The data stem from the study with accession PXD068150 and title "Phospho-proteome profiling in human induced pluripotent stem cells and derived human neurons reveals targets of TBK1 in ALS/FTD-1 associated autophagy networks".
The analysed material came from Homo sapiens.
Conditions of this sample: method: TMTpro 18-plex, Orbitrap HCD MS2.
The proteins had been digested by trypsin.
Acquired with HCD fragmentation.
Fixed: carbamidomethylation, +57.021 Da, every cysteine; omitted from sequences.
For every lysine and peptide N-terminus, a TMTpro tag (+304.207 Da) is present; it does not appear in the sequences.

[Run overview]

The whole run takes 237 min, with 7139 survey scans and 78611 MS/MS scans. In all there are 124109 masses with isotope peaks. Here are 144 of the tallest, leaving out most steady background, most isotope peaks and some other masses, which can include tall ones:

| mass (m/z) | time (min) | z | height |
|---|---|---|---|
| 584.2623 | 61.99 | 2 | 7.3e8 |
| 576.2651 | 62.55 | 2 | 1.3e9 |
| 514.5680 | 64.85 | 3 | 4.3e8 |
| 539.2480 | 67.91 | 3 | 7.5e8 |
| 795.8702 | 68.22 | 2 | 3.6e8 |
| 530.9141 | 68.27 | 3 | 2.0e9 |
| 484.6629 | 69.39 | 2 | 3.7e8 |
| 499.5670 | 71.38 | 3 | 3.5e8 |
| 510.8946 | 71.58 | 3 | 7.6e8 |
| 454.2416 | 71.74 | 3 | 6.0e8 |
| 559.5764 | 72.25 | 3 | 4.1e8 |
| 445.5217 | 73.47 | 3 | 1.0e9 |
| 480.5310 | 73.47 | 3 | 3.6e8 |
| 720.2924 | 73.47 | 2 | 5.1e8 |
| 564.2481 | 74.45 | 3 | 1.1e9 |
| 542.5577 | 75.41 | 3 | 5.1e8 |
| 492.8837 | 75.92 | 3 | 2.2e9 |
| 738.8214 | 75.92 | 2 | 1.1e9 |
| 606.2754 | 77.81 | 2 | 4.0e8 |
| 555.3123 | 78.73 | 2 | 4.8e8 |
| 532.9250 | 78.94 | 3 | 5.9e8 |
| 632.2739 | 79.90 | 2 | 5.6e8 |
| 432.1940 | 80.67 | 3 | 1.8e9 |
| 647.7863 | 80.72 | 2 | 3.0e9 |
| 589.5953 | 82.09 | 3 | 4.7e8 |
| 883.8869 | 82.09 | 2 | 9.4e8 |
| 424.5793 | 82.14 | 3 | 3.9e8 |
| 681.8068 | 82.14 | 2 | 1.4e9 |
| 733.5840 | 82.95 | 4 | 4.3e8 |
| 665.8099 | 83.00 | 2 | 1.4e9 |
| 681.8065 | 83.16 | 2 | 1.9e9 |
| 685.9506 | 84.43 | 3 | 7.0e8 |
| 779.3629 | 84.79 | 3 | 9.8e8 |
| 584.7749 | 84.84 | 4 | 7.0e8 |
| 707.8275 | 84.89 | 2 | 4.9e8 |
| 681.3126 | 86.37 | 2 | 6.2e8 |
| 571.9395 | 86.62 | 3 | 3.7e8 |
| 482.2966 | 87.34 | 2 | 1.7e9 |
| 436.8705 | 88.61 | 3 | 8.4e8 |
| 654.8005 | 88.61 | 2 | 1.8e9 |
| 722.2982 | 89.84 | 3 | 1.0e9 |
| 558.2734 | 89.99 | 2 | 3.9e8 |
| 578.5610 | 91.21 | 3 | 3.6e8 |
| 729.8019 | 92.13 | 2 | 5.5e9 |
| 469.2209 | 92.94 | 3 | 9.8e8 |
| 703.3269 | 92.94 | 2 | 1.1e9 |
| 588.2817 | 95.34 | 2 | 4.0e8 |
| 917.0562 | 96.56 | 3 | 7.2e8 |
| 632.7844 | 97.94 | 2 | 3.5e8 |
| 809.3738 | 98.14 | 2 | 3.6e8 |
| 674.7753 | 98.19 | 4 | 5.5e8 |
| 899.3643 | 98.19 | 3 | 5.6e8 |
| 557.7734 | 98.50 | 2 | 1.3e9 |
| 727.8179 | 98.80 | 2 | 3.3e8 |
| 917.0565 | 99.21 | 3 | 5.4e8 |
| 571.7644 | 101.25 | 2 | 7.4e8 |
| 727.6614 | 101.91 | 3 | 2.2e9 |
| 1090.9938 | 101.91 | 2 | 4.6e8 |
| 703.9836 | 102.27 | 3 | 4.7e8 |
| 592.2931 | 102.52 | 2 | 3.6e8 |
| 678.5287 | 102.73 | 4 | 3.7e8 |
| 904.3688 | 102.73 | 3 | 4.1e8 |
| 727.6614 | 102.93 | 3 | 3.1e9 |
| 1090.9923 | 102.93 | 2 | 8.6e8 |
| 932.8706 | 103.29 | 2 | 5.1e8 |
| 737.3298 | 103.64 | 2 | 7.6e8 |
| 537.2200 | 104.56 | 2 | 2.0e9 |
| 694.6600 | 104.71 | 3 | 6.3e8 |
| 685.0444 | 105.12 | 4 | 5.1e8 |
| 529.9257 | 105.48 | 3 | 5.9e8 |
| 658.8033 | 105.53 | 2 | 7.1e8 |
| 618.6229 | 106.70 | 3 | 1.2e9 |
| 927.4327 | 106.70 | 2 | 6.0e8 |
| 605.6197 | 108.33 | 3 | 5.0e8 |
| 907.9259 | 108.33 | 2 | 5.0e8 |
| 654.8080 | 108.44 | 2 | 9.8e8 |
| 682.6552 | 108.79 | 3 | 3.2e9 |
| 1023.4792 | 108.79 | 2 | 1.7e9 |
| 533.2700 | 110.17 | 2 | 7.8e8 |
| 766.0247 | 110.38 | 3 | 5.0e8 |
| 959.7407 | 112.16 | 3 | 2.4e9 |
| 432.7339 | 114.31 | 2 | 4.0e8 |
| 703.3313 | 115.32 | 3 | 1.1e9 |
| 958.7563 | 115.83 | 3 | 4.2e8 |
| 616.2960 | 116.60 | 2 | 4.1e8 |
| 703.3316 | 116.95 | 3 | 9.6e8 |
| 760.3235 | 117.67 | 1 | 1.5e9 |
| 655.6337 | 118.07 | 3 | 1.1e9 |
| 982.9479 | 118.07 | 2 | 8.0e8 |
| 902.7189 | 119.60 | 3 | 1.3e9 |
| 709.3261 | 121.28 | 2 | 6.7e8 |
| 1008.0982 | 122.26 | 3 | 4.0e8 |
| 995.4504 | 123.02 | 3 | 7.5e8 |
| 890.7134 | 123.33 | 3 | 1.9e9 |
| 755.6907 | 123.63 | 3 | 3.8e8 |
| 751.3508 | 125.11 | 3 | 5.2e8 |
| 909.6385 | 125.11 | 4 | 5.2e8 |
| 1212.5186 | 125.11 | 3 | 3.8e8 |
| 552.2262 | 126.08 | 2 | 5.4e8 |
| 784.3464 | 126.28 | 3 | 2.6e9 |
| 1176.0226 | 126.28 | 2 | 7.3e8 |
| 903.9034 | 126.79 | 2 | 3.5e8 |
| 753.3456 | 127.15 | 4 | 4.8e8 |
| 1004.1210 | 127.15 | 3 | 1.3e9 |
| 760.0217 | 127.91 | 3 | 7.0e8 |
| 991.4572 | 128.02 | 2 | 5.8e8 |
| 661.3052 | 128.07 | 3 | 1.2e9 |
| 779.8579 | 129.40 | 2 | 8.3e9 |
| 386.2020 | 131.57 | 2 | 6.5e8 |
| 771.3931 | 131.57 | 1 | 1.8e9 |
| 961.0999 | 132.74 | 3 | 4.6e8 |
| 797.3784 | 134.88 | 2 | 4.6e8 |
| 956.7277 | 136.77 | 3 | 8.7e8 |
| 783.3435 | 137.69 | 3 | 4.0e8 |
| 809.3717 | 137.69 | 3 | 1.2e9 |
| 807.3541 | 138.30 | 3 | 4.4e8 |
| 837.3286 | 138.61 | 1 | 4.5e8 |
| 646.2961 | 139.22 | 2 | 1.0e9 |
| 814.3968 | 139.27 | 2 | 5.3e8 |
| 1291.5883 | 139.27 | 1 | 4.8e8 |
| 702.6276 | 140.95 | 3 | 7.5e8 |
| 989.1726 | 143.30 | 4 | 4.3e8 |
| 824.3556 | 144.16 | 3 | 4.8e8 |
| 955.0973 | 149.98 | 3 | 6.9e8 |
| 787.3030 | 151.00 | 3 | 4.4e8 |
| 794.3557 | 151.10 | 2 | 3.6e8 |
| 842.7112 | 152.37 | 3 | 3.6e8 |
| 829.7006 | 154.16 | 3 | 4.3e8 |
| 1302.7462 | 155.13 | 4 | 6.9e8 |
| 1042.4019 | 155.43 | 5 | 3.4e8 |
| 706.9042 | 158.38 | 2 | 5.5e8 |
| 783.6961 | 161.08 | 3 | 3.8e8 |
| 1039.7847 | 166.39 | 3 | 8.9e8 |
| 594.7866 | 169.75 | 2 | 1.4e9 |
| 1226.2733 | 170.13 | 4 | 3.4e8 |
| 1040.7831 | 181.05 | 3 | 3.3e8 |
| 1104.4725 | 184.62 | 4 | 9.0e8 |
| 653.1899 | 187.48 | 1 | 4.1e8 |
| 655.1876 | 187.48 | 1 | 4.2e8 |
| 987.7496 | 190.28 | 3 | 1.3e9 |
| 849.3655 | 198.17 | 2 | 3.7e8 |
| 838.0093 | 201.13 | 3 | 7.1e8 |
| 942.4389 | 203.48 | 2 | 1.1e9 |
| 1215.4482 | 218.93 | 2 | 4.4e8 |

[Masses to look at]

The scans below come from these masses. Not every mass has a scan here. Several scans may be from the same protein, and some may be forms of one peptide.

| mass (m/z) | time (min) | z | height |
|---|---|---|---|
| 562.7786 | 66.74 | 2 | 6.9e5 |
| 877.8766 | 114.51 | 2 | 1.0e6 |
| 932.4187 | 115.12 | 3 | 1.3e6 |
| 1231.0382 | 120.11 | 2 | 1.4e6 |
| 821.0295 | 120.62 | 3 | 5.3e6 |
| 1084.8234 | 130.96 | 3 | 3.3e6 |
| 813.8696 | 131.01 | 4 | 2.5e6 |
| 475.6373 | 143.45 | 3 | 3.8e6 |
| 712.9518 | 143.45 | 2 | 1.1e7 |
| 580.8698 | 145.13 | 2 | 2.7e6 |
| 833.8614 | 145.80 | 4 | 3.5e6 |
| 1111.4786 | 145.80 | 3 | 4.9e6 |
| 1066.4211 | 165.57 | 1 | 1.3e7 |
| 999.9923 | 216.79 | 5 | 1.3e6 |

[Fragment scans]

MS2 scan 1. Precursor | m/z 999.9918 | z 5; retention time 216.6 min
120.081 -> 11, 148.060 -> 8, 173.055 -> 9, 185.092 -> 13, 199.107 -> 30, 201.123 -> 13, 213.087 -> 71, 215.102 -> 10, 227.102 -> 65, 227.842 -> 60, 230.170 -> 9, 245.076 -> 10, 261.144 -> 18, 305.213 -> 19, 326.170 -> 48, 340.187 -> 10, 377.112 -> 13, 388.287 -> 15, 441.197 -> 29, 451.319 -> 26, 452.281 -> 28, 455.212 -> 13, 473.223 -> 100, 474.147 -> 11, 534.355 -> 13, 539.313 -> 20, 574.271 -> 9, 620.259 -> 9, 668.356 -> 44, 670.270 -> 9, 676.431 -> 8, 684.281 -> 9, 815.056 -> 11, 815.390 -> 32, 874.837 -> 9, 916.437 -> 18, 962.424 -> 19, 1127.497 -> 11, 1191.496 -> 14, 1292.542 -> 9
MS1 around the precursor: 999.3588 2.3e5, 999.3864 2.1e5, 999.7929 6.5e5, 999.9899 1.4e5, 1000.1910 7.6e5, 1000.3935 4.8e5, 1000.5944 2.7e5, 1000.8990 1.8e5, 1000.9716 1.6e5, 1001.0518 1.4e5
Labelled peaks: no assignments
Candidates, best first: not identified

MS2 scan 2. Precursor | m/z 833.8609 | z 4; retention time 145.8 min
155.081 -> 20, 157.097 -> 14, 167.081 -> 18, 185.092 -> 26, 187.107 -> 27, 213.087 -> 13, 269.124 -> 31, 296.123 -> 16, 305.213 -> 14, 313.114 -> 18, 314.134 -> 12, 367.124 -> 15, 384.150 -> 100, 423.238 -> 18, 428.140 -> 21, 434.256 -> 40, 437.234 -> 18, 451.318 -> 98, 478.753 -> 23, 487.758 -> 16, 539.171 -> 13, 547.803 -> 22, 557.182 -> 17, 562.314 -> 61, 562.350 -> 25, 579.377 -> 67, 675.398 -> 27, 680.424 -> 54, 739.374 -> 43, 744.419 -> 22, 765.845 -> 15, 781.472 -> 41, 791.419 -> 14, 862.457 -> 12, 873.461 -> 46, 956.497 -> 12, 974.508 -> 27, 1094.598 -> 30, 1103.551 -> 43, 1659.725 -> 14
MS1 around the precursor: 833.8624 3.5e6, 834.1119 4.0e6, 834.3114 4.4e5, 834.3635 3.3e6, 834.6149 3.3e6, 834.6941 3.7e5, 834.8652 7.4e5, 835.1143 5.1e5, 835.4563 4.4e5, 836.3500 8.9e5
Labelled peaks: {"451.318": "y1 +K", "579.377": "y2 +Q", "680.424": "y3 +T", "781.472": "y4 +T", "1094.598": "y7 +PSE", "547.803": "y7(2+)", "739.374": "y11(2+)", "434.256": "b1 +E", "562.314": "b2 +Q", "675.398": "b3 +L", "562.350": "y2-NH3", "744.419": "b4-H3PO4", "873.461": "b5-H3PO4", "974.508": "b6-H3PO4", "1103.551": "b7-H3PO4", "155.081": "internal PG", "157.097": "internal PS-CO", "167.081": "internal PS-H2O", "185.092": "internal PS", "213.087": "internal DP", "269.124": "internal PGN", "296.123": "internal PSE-H2O", "314.134": "internal PSE", "384.150": "internal PGND", "305.213": "intact tag"}
Candidates, best first:
- EQLS[+79.9663]ETEGS[+79.9663]GEDEPGNDPSETTQK (prob. 98%)

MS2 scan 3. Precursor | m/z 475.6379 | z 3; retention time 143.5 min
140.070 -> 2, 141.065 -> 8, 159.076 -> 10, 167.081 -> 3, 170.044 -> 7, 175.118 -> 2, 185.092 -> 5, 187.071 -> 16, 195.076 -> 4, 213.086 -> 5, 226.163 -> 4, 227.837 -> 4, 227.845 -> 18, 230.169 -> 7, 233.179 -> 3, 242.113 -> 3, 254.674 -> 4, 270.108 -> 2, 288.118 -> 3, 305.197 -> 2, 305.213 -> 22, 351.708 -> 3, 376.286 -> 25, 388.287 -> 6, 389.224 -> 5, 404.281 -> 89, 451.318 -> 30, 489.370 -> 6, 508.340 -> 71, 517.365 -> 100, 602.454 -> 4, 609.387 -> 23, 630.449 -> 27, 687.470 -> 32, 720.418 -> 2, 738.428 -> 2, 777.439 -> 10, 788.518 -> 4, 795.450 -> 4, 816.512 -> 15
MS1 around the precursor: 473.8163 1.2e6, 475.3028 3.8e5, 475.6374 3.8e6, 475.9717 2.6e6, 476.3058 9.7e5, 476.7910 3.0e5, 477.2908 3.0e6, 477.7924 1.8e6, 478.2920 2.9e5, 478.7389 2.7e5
Labelled peaks: {"451.318": "y1 +K", "226.163": "y1(2+)", "508.340": "y2 +G", "254.674": "y2(2+)", "609.387": "y3 +T", "305.197": "y3(2+)", "738.428": "y4 +E", "795.450": "y5 +G", "404.281": "b1 +V", "517.365": "b2 +L", "630.449": "b3 +L", "687.470": "b4 +G", "816.512": "b5 +E", "720.418": "y4-H2O", "777.439": "y5-H2O", "389.224": "y5-H2O(2+)", "376.286": "a1", "489.370": "a2", "602.454": "a3", "788.518": "a5", "141.065": "internal TG-H2O", "159.076": "internal TG", "187.071": "internal GE", "270.108": "internal GET-H2O", "288.118": "internal GET", "305.213": "intact tag"}
Candidates, best first:
- VLLGETGK (prob. 99%)

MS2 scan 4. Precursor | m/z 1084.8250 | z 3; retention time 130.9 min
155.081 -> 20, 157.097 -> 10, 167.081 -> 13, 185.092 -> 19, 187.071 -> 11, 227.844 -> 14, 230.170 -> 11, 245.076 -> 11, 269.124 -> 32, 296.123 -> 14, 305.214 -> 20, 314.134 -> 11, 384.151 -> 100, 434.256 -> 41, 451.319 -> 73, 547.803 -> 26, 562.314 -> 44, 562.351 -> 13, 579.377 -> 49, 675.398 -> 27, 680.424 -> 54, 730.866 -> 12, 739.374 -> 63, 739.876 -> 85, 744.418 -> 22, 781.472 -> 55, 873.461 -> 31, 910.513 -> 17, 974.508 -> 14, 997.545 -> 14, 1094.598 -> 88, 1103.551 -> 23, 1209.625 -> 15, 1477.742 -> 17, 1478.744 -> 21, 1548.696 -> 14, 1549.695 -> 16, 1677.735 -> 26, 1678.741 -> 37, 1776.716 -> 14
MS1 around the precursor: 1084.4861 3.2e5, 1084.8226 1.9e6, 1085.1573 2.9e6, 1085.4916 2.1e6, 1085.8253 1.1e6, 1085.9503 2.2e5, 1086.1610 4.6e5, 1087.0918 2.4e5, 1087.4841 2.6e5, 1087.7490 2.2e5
Against scan 2, this peptide measures about 79.96 Da lighter. The peaks in common include scan 2's b3, y1, y2, y3, y4, y7, y7(2+) and y11(2+).
Labelled peaks: {"451.319": "y1 +K", "579.377": "y2 +Q", "680.424": "y3 +T", "781.472": "y4 +T", "910.513": "y5 +E", "997.545": "y6 +S", "1094.598": "y7 +P", "547.803": "y7(2+)", "1209.625": "y8 +D", "1477.742": "y11 +PGN", "739.374": "y11(2+)", "434.256": "b1 +E", "562.314": "b2 +Q", "675.398": "b3 +L", "562.351": "y2-NH3", "730.866": "y11-NH3(2+)", "744.418": "b4-H3PO4", "873.461": "b5-H3PO4", "974.508": "b6-H3PO4", "1103.551": "b7-H3PO4", "1548.696": "b12-H3PO4", "1677.735": "b13-H3PO4", "155.081": "internal PG", "157.097": "internal PS-CO", "167.081": "internal PS-H2O", "185.092": "internal PS", "187.071": "internal EG", "245.076": "internal ED", "269.124": "internal PGN", "296.123": "internal PSE-H2O", "314.134": "internal PSE", "384.151": "internal PGND", "305.214": "intact tag", "739.876": "y11(2+) 13C", "1478.744": "y11 13C", "1549.695": "b12-H3PO4 13C", "1678.741": "b13-H3PO4 13C"}
Candidates, best first:
- EQLS[+79.9663]ETEGSGEDEPGNDPSETTQK (prob. 75%)
- EQLSET[+79.9663]EGSGEDEPGNDPSETTQK (prob. 15%)
- EQLSETEGS[+79.9663]GEDEPGNDPSETTQK (prob. 10%)
The fragments leave the site open.

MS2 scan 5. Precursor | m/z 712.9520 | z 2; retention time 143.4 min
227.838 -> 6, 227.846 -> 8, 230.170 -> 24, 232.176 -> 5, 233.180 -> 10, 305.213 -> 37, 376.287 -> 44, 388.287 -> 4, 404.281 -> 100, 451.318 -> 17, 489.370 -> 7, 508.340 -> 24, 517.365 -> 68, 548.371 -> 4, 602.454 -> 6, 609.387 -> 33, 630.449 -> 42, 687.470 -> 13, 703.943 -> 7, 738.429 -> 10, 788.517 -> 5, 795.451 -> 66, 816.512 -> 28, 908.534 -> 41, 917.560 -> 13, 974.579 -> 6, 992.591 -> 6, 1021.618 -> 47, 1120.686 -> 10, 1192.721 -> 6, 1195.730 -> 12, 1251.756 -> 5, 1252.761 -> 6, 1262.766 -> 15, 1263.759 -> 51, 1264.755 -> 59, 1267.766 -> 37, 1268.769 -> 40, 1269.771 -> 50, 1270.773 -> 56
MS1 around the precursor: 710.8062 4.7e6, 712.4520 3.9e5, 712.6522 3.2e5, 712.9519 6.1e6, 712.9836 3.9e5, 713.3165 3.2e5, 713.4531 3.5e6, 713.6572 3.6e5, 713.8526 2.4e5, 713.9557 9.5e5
The same neutral mass as scan 3, in a different charge state and at about the same time. Shared peaks include scan 3's b3, b4, b5, y1, y2, y3, y4 and y5.
Labelled peaks: {"451.318": "y1 +K", "508.340": "y2 +G", "609.387": "y3 +T", "738.429": "y4 +E", "795.451": "y5 +G", "908.534": "y6 +L", "1021.618": "y7 +L", "404.281": "b1 +V", "517.365": "b2 +L", "630.449": "b3 +L", "687.470": "b4 +G", "816.512": "b5 +E", "917.560": "b6 +T", "974.579": "b7 +G", "376.287": "a1", "489.370": "a2", "602.454": "a3", "788.517": "a5", "703.943": "parent-H2O(2+)", "305.213": "intact tag"}
Candidates, best first:
- VLLGETGK (prob. 99%)

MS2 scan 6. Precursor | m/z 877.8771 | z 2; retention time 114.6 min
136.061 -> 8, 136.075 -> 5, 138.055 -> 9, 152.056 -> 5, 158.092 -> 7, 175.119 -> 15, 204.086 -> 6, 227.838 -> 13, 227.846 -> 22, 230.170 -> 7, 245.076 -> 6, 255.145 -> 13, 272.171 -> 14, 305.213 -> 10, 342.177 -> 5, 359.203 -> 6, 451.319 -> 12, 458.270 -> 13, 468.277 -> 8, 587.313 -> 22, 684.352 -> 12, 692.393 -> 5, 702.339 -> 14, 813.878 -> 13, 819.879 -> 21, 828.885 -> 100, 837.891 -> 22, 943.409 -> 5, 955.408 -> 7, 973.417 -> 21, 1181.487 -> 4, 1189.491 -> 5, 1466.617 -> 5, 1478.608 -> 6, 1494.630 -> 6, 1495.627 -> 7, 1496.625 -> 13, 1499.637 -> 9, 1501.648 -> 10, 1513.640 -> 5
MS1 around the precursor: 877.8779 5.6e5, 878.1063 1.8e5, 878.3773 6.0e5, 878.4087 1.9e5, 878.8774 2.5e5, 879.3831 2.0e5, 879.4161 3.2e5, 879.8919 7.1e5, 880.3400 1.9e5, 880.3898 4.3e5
Labelled peaks: {"175.119": "y1 +R", "272.171": "y2 +P", "359.203": "y3 +S", "458.270": "y4 +V", "587.313": "y5 +E", "702.339": "y6 +D", "468.277": "b1 +Y", "684.352": "b3 +TD", "158.092": "y1-NH3", "255.145": "y2-NH3", "342.177": "y3-NH3", "973.417": "y9-H3PO4", "1189.491": "y11-H3PO4", "828.885": "parent-H3PO4(2+)", "245.076": "internal DE", "136.075": "Imm-Y", "305.213": "intact tag"}
Candidates, best first:
- YTDSS[+79.9663]DDEVSPR (prob. 55%)
- YTDS[+79.9663]SDDEVSPR (prob. 45%)
The fragments leave the site open.

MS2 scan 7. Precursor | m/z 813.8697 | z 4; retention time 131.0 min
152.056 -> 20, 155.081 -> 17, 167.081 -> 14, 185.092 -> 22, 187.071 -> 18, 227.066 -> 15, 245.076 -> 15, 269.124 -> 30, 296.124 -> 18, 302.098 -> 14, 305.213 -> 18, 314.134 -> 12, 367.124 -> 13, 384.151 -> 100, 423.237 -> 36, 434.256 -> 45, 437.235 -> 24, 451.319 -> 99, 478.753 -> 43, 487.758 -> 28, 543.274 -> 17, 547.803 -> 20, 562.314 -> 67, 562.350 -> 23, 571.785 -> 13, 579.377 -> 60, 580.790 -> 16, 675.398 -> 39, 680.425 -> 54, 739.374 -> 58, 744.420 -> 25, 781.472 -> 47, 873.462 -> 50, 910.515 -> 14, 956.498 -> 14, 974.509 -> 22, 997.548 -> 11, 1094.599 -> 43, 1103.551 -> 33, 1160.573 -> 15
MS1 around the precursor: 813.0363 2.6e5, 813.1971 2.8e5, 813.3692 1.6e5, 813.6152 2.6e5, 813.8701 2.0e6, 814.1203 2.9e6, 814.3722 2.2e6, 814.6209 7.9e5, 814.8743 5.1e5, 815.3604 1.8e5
Relative to scan 2, this peptide measures about 79.96 Da lighter. Shared peaks include that scan's b3, y1, y2, y3, y4, y7, y7(2+) and y11(2+).
Labelled peaks: {"451.319": "y1 +K", "579.377": "y2 +Q", "680.425": "y3 +T", "781.472": "y4 +T", "910.515": "y5 +E", "997.548": "y6 +S", "1094.599": "y7 +P", "547.803": "y7(2+)", "739.374": "y11(2+)", "434.256": "b1 +E", "562.314": "b2 +Q", "675.398": "b3 +L", "562.350": "y2-NH3", "744.420": "b4-H3PO4", "873.462": "b5-H3PO4", "974.509": "b6-H3PO4", "1103.551": "b7-H3PO4", "1160.573": "b8-H3PO4", "155.081": "internal PG", "167.081": "internal PS-H2O", "185.092": "internal PS", "187.071": "internal EG", "227.066": "internal ED-H2O", "245.076": "internal ED", "269.124": "internal PGN", "296.124": "internal PSE-H2O", "302.098": "internal GED", "314.134": "internal PSE", "384.151": "internal PGND", "305.213": "intact tag"}
Candidates, best first:
- EQLS[+79.9663]ETEGSGEDEPGNDPSETTQK (prob. 95%)

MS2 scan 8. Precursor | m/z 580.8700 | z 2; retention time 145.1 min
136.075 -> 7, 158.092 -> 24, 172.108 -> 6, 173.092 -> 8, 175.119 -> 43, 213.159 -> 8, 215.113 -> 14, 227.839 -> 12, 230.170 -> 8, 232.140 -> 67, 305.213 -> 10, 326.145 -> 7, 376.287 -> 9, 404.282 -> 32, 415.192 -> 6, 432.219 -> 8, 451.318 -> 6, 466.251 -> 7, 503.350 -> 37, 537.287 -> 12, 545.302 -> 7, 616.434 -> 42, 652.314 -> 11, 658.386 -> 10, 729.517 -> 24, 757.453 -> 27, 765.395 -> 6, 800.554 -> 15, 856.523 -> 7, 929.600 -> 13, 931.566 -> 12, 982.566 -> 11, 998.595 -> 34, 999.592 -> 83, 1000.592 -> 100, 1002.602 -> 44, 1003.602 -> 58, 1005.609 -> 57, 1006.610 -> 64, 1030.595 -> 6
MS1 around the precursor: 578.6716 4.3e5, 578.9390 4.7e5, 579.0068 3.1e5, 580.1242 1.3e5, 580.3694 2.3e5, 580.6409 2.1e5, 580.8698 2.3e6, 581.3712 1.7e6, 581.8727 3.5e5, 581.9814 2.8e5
Labelled peaks: {"175.119": "y1 +R", "232.140": "y2 +G", "432.219": "y4 +AE", "545.302": "y5 +L", "658.386": "y6 +L", "757.453": "y7 +V", "404.282": "b1 +V", "503.350": "b2 +V", "616.434": "b3 +L", "729.517": "b4 +L", "800.554": "b5 +A", "929.600": "b6 +E", "158.092": "y1-NH3", "215.113": "y2-NH3", "415.192": "y4-NH3", "376.287": "a1", "305.213": "intact tag"}
Candidates, best first:
- VVLLAEGR (prob. 99%)

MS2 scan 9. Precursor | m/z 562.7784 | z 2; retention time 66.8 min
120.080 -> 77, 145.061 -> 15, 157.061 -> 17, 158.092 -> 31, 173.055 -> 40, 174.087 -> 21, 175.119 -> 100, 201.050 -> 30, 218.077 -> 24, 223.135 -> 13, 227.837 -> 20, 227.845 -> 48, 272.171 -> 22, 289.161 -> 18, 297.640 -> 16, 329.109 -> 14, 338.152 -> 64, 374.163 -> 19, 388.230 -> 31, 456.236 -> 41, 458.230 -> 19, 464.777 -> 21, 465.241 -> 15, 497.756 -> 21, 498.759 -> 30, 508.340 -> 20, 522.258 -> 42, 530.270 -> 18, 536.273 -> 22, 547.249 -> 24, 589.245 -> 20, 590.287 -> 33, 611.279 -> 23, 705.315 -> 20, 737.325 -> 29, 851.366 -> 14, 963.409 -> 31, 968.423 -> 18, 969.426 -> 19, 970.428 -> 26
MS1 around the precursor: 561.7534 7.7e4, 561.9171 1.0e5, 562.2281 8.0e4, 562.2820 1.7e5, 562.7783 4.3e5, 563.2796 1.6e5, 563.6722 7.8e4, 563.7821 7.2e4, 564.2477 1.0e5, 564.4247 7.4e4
Labelled peaks: {"175.119": "y1 +R", "388.230": "y3 +NV", "590.287": "y5 +SD", "705.315": "y6 +D", "737.325": "b4", "851.366": "b5 +N", "158.092": "y1-NH3"}
Candidates, best first:
- DDSDNVR (prob. 99%)

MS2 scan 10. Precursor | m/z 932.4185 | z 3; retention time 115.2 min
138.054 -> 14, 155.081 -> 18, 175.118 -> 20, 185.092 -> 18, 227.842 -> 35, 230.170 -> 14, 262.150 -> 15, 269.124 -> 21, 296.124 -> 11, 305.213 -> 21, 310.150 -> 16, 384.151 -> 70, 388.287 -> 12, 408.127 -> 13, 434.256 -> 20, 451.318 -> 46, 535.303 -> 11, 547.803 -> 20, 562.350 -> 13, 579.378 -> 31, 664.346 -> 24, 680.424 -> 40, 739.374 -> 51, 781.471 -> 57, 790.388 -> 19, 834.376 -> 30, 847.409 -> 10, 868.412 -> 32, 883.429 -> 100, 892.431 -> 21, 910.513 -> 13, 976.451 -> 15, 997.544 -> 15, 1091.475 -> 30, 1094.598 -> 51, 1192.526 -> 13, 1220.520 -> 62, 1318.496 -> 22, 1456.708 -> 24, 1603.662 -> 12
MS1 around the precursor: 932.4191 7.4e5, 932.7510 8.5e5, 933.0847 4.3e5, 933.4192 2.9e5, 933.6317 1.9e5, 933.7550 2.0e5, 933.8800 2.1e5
Against scan 7, the neutral mass is about 457.22 Da lighter. Shared peaks include that scan's y2, y3, y4, y5, y6, y7, y7(2+) and y11(2+).
Labelled peaks: {"451.318": "y1 +K", "579.378": "y2 +Q", "680.424": "y3 +T", "781.471": "y4 +T", "910.513": "y5 +E", "997.544": "y6 +S", "1094.598": "y7 +P", "547.803": "y7(2+)", "739.374": "y11(2+)", "434.256": "b1 +E", "535.303": "b2 +T", "664.346": "b3 +E", "1318.496": "b9", "562.350": "y2-NH3", "790.388": "b5-H3PO4", "847.409": "b6-H3PO4", "976.451": "b7-H3PO4", "1091.475": "b8-H3PO4", "1220.520": "b9-H3PO4", "1603.662": "b13-H3PO4", "155.081": "internal PG", "185.092": "internal PS", "269.124": "internal PGN", "384.151": "internal PGND", "305.213": "intact tag"}
Candidates, best first:
- ETEGS[+79.9663]GEDEPGNDPSETTQK (prob. 99%)

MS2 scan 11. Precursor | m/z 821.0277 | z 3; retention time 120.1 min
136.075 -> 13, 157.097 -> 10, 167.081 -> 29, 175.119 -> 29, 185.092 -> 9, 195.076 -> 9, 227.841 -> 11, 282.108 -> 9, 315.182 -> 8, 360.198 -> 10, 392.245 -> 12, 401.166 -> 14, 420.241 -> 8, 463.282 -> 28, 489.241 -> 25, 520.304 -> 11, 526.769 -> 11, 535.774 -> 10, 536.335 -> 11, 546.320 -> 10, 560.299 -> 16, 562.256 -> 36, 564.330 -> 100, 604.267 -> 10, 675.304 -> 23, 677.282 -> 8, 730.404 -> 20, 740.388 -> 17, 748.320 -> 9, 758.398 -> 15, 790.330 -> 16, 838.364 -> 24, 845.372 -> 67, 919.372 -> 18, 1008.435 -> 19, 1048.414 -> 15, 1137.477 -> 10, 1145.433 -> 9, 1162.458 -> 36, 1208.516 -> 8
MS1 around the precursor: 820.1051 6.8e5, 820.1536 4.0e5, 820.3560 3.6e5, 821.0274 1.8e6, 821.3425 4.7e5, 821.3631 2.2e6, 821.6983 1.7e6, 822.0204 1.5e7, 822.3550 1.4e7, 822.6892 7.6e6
Labelled peaks: {"175.119": "y1 +R", "360.198": "y3 +AN", "489.241": "y4 +E", "604.267": "y5 +D", "675.304": "y6 +A", "790.330": "y7 +D", "919.372": "y8 +E", "1048.414": "y9 +E", "1162.458": "y10 +N", "392.245": "b1 +S", "463.282": "b2 +A", "564.330": "b3 +T", "1145.433": "y10-NH3", "546.320": "b3-H2O", "730.404": "b5-H3PO4", "536.335": "a3", "157.097": "internal PS-CO", "167.081": "internal PS-H2O", "185.092": "internal PS"}
Candidates, best first:
- SATPS[+79.9663]PSSSINEEDADEANR (prob. 85%)
- SATPSPSS[+79.9663]SINEEDADEANR (prob. 5%)
- SATPSPS[+79.9663]SSINEEDADEANR (prob. 5%)
The fragments leave the site open.

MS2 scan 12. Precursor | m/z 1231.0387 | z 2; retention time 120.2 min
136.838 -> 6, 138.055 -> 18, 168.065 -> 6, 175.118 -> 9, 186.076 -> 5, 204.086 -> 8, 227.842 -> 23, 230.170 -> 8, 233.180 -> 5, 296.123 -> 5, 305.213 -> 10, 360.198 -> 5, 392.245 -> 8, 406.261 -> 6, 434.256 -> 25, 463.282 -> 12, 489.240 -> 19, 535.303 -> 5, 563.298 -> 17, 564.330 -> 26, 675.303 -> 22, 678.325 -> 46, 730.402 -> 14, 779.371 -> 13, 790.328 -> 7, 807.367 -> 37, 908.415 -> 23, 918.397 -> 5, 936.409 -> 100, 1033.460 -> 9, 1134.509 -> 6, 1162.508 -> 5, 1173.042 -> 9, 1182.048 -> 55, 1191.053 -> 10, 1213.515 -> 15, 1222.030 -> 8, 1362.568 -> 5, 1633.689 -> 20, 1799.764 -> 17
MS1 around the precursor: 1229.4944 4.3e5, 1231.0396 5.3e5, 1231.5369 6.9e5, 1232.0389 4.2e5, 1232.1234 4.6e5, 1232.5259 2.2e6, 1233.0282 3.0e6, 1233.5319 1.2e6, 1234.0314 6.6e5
The same neutral mass as scan 11, in a different charge state and at about the same time. Recurring here: scan 11's b1, b2, b3, y1, y3, y4, y6 and y7.
Labelled peaks: {"175.118": "y1 +R", "360.198": "y3 +AN", "489.240": "y4 +E", "675.303": "y6 +AD", "790.328": "y7 +D", "1362.568": "y12", "1633.689": "y15 +PSS", "392.245": "b1 +S", "463.282": "b2 +A", "564.330": "b3 +T", "1799.764": "y17-H3PO4", "730.402": "b5-H3PO4", "1182.048": "parent-H3PO4(2+)", "1222.030": "parent-H2O(2+)", "305.213": "intact tag"}
Candidates, best first:
- SATPS[+79.9663]PSSSINEEDADEANR (prob. 99%)

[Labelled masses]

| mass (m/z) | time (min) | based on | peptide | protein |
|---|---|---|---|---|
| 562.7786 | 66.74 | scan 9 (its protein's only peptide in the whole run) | DDSDNVR | OTUD7B (rests on one peptide) |
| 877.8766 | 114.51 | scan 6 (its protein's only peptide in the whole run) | YTDSS[+79.9663]DDEVSPR (site uncertain) | AHCYL1 (rests on one peptide) |
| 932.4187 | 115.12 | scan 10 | ETEGS[+79.9663]GEDEPGNDPSETTQK | USP4 |
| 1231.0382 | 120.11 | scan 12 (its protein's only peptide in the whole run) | SATPS[+79.9663]PSSSINEEDADEANR | TOX3 (rests on one peptide) |
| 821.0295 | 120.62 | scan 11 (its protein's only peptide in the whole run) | SATPS[+79.9663]PSSSINEEDADEANR (site uncertain) | TOX3 (rests on one peptide) |
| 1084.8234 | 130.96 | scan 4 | EQLS[+79.9663]ETEGSGEDEPGNDPSETTQK (site uncertain) | USP4 |
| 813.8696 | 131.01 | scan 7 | EQLS[+79.9663]ETEGSGEDEPGNDPSETTQK | USP4 |
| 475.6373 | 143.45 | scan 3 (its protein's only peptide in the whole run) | VLLGETGK | RPS11 (rests on one peptide) |
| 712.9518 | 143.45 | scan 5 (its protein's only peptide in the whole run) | VLLGETGK | RPS11 (rests on one peptide) |
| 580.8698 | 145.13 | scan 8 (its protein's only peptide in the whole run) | VVLLAEGR | AHCYL1 (rests on one peptide) |
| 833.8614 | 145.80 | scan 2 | EQLS[+79.9663]ETEGS[+79.9663]GEDEPGNDPSETTQK | USP4 |
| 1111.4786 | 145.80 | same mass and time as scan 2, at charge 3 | EQLS[+79.9663]ETEGS[+79.9663]GEDEPGNDPSETTQK | USP4 |
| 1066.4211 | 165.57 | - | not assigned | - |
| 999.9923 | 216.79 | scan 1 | not assigned | - |

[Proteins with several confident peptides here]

- Scans 2, 4, 7 and 10: 2 peptides of Ubiquitin carboxyl-terminal hydrolase 4 (USP4, Q13107). These scans cover residues 672-695 of its 963 residues.
- Scans 6 and 8: 2 peptides of S-adenosylhomocysteine hydrolase-like protein 1 (AHCYL1, O43865). These scans cover residues 81-92 and 434-441 of its 530 residues.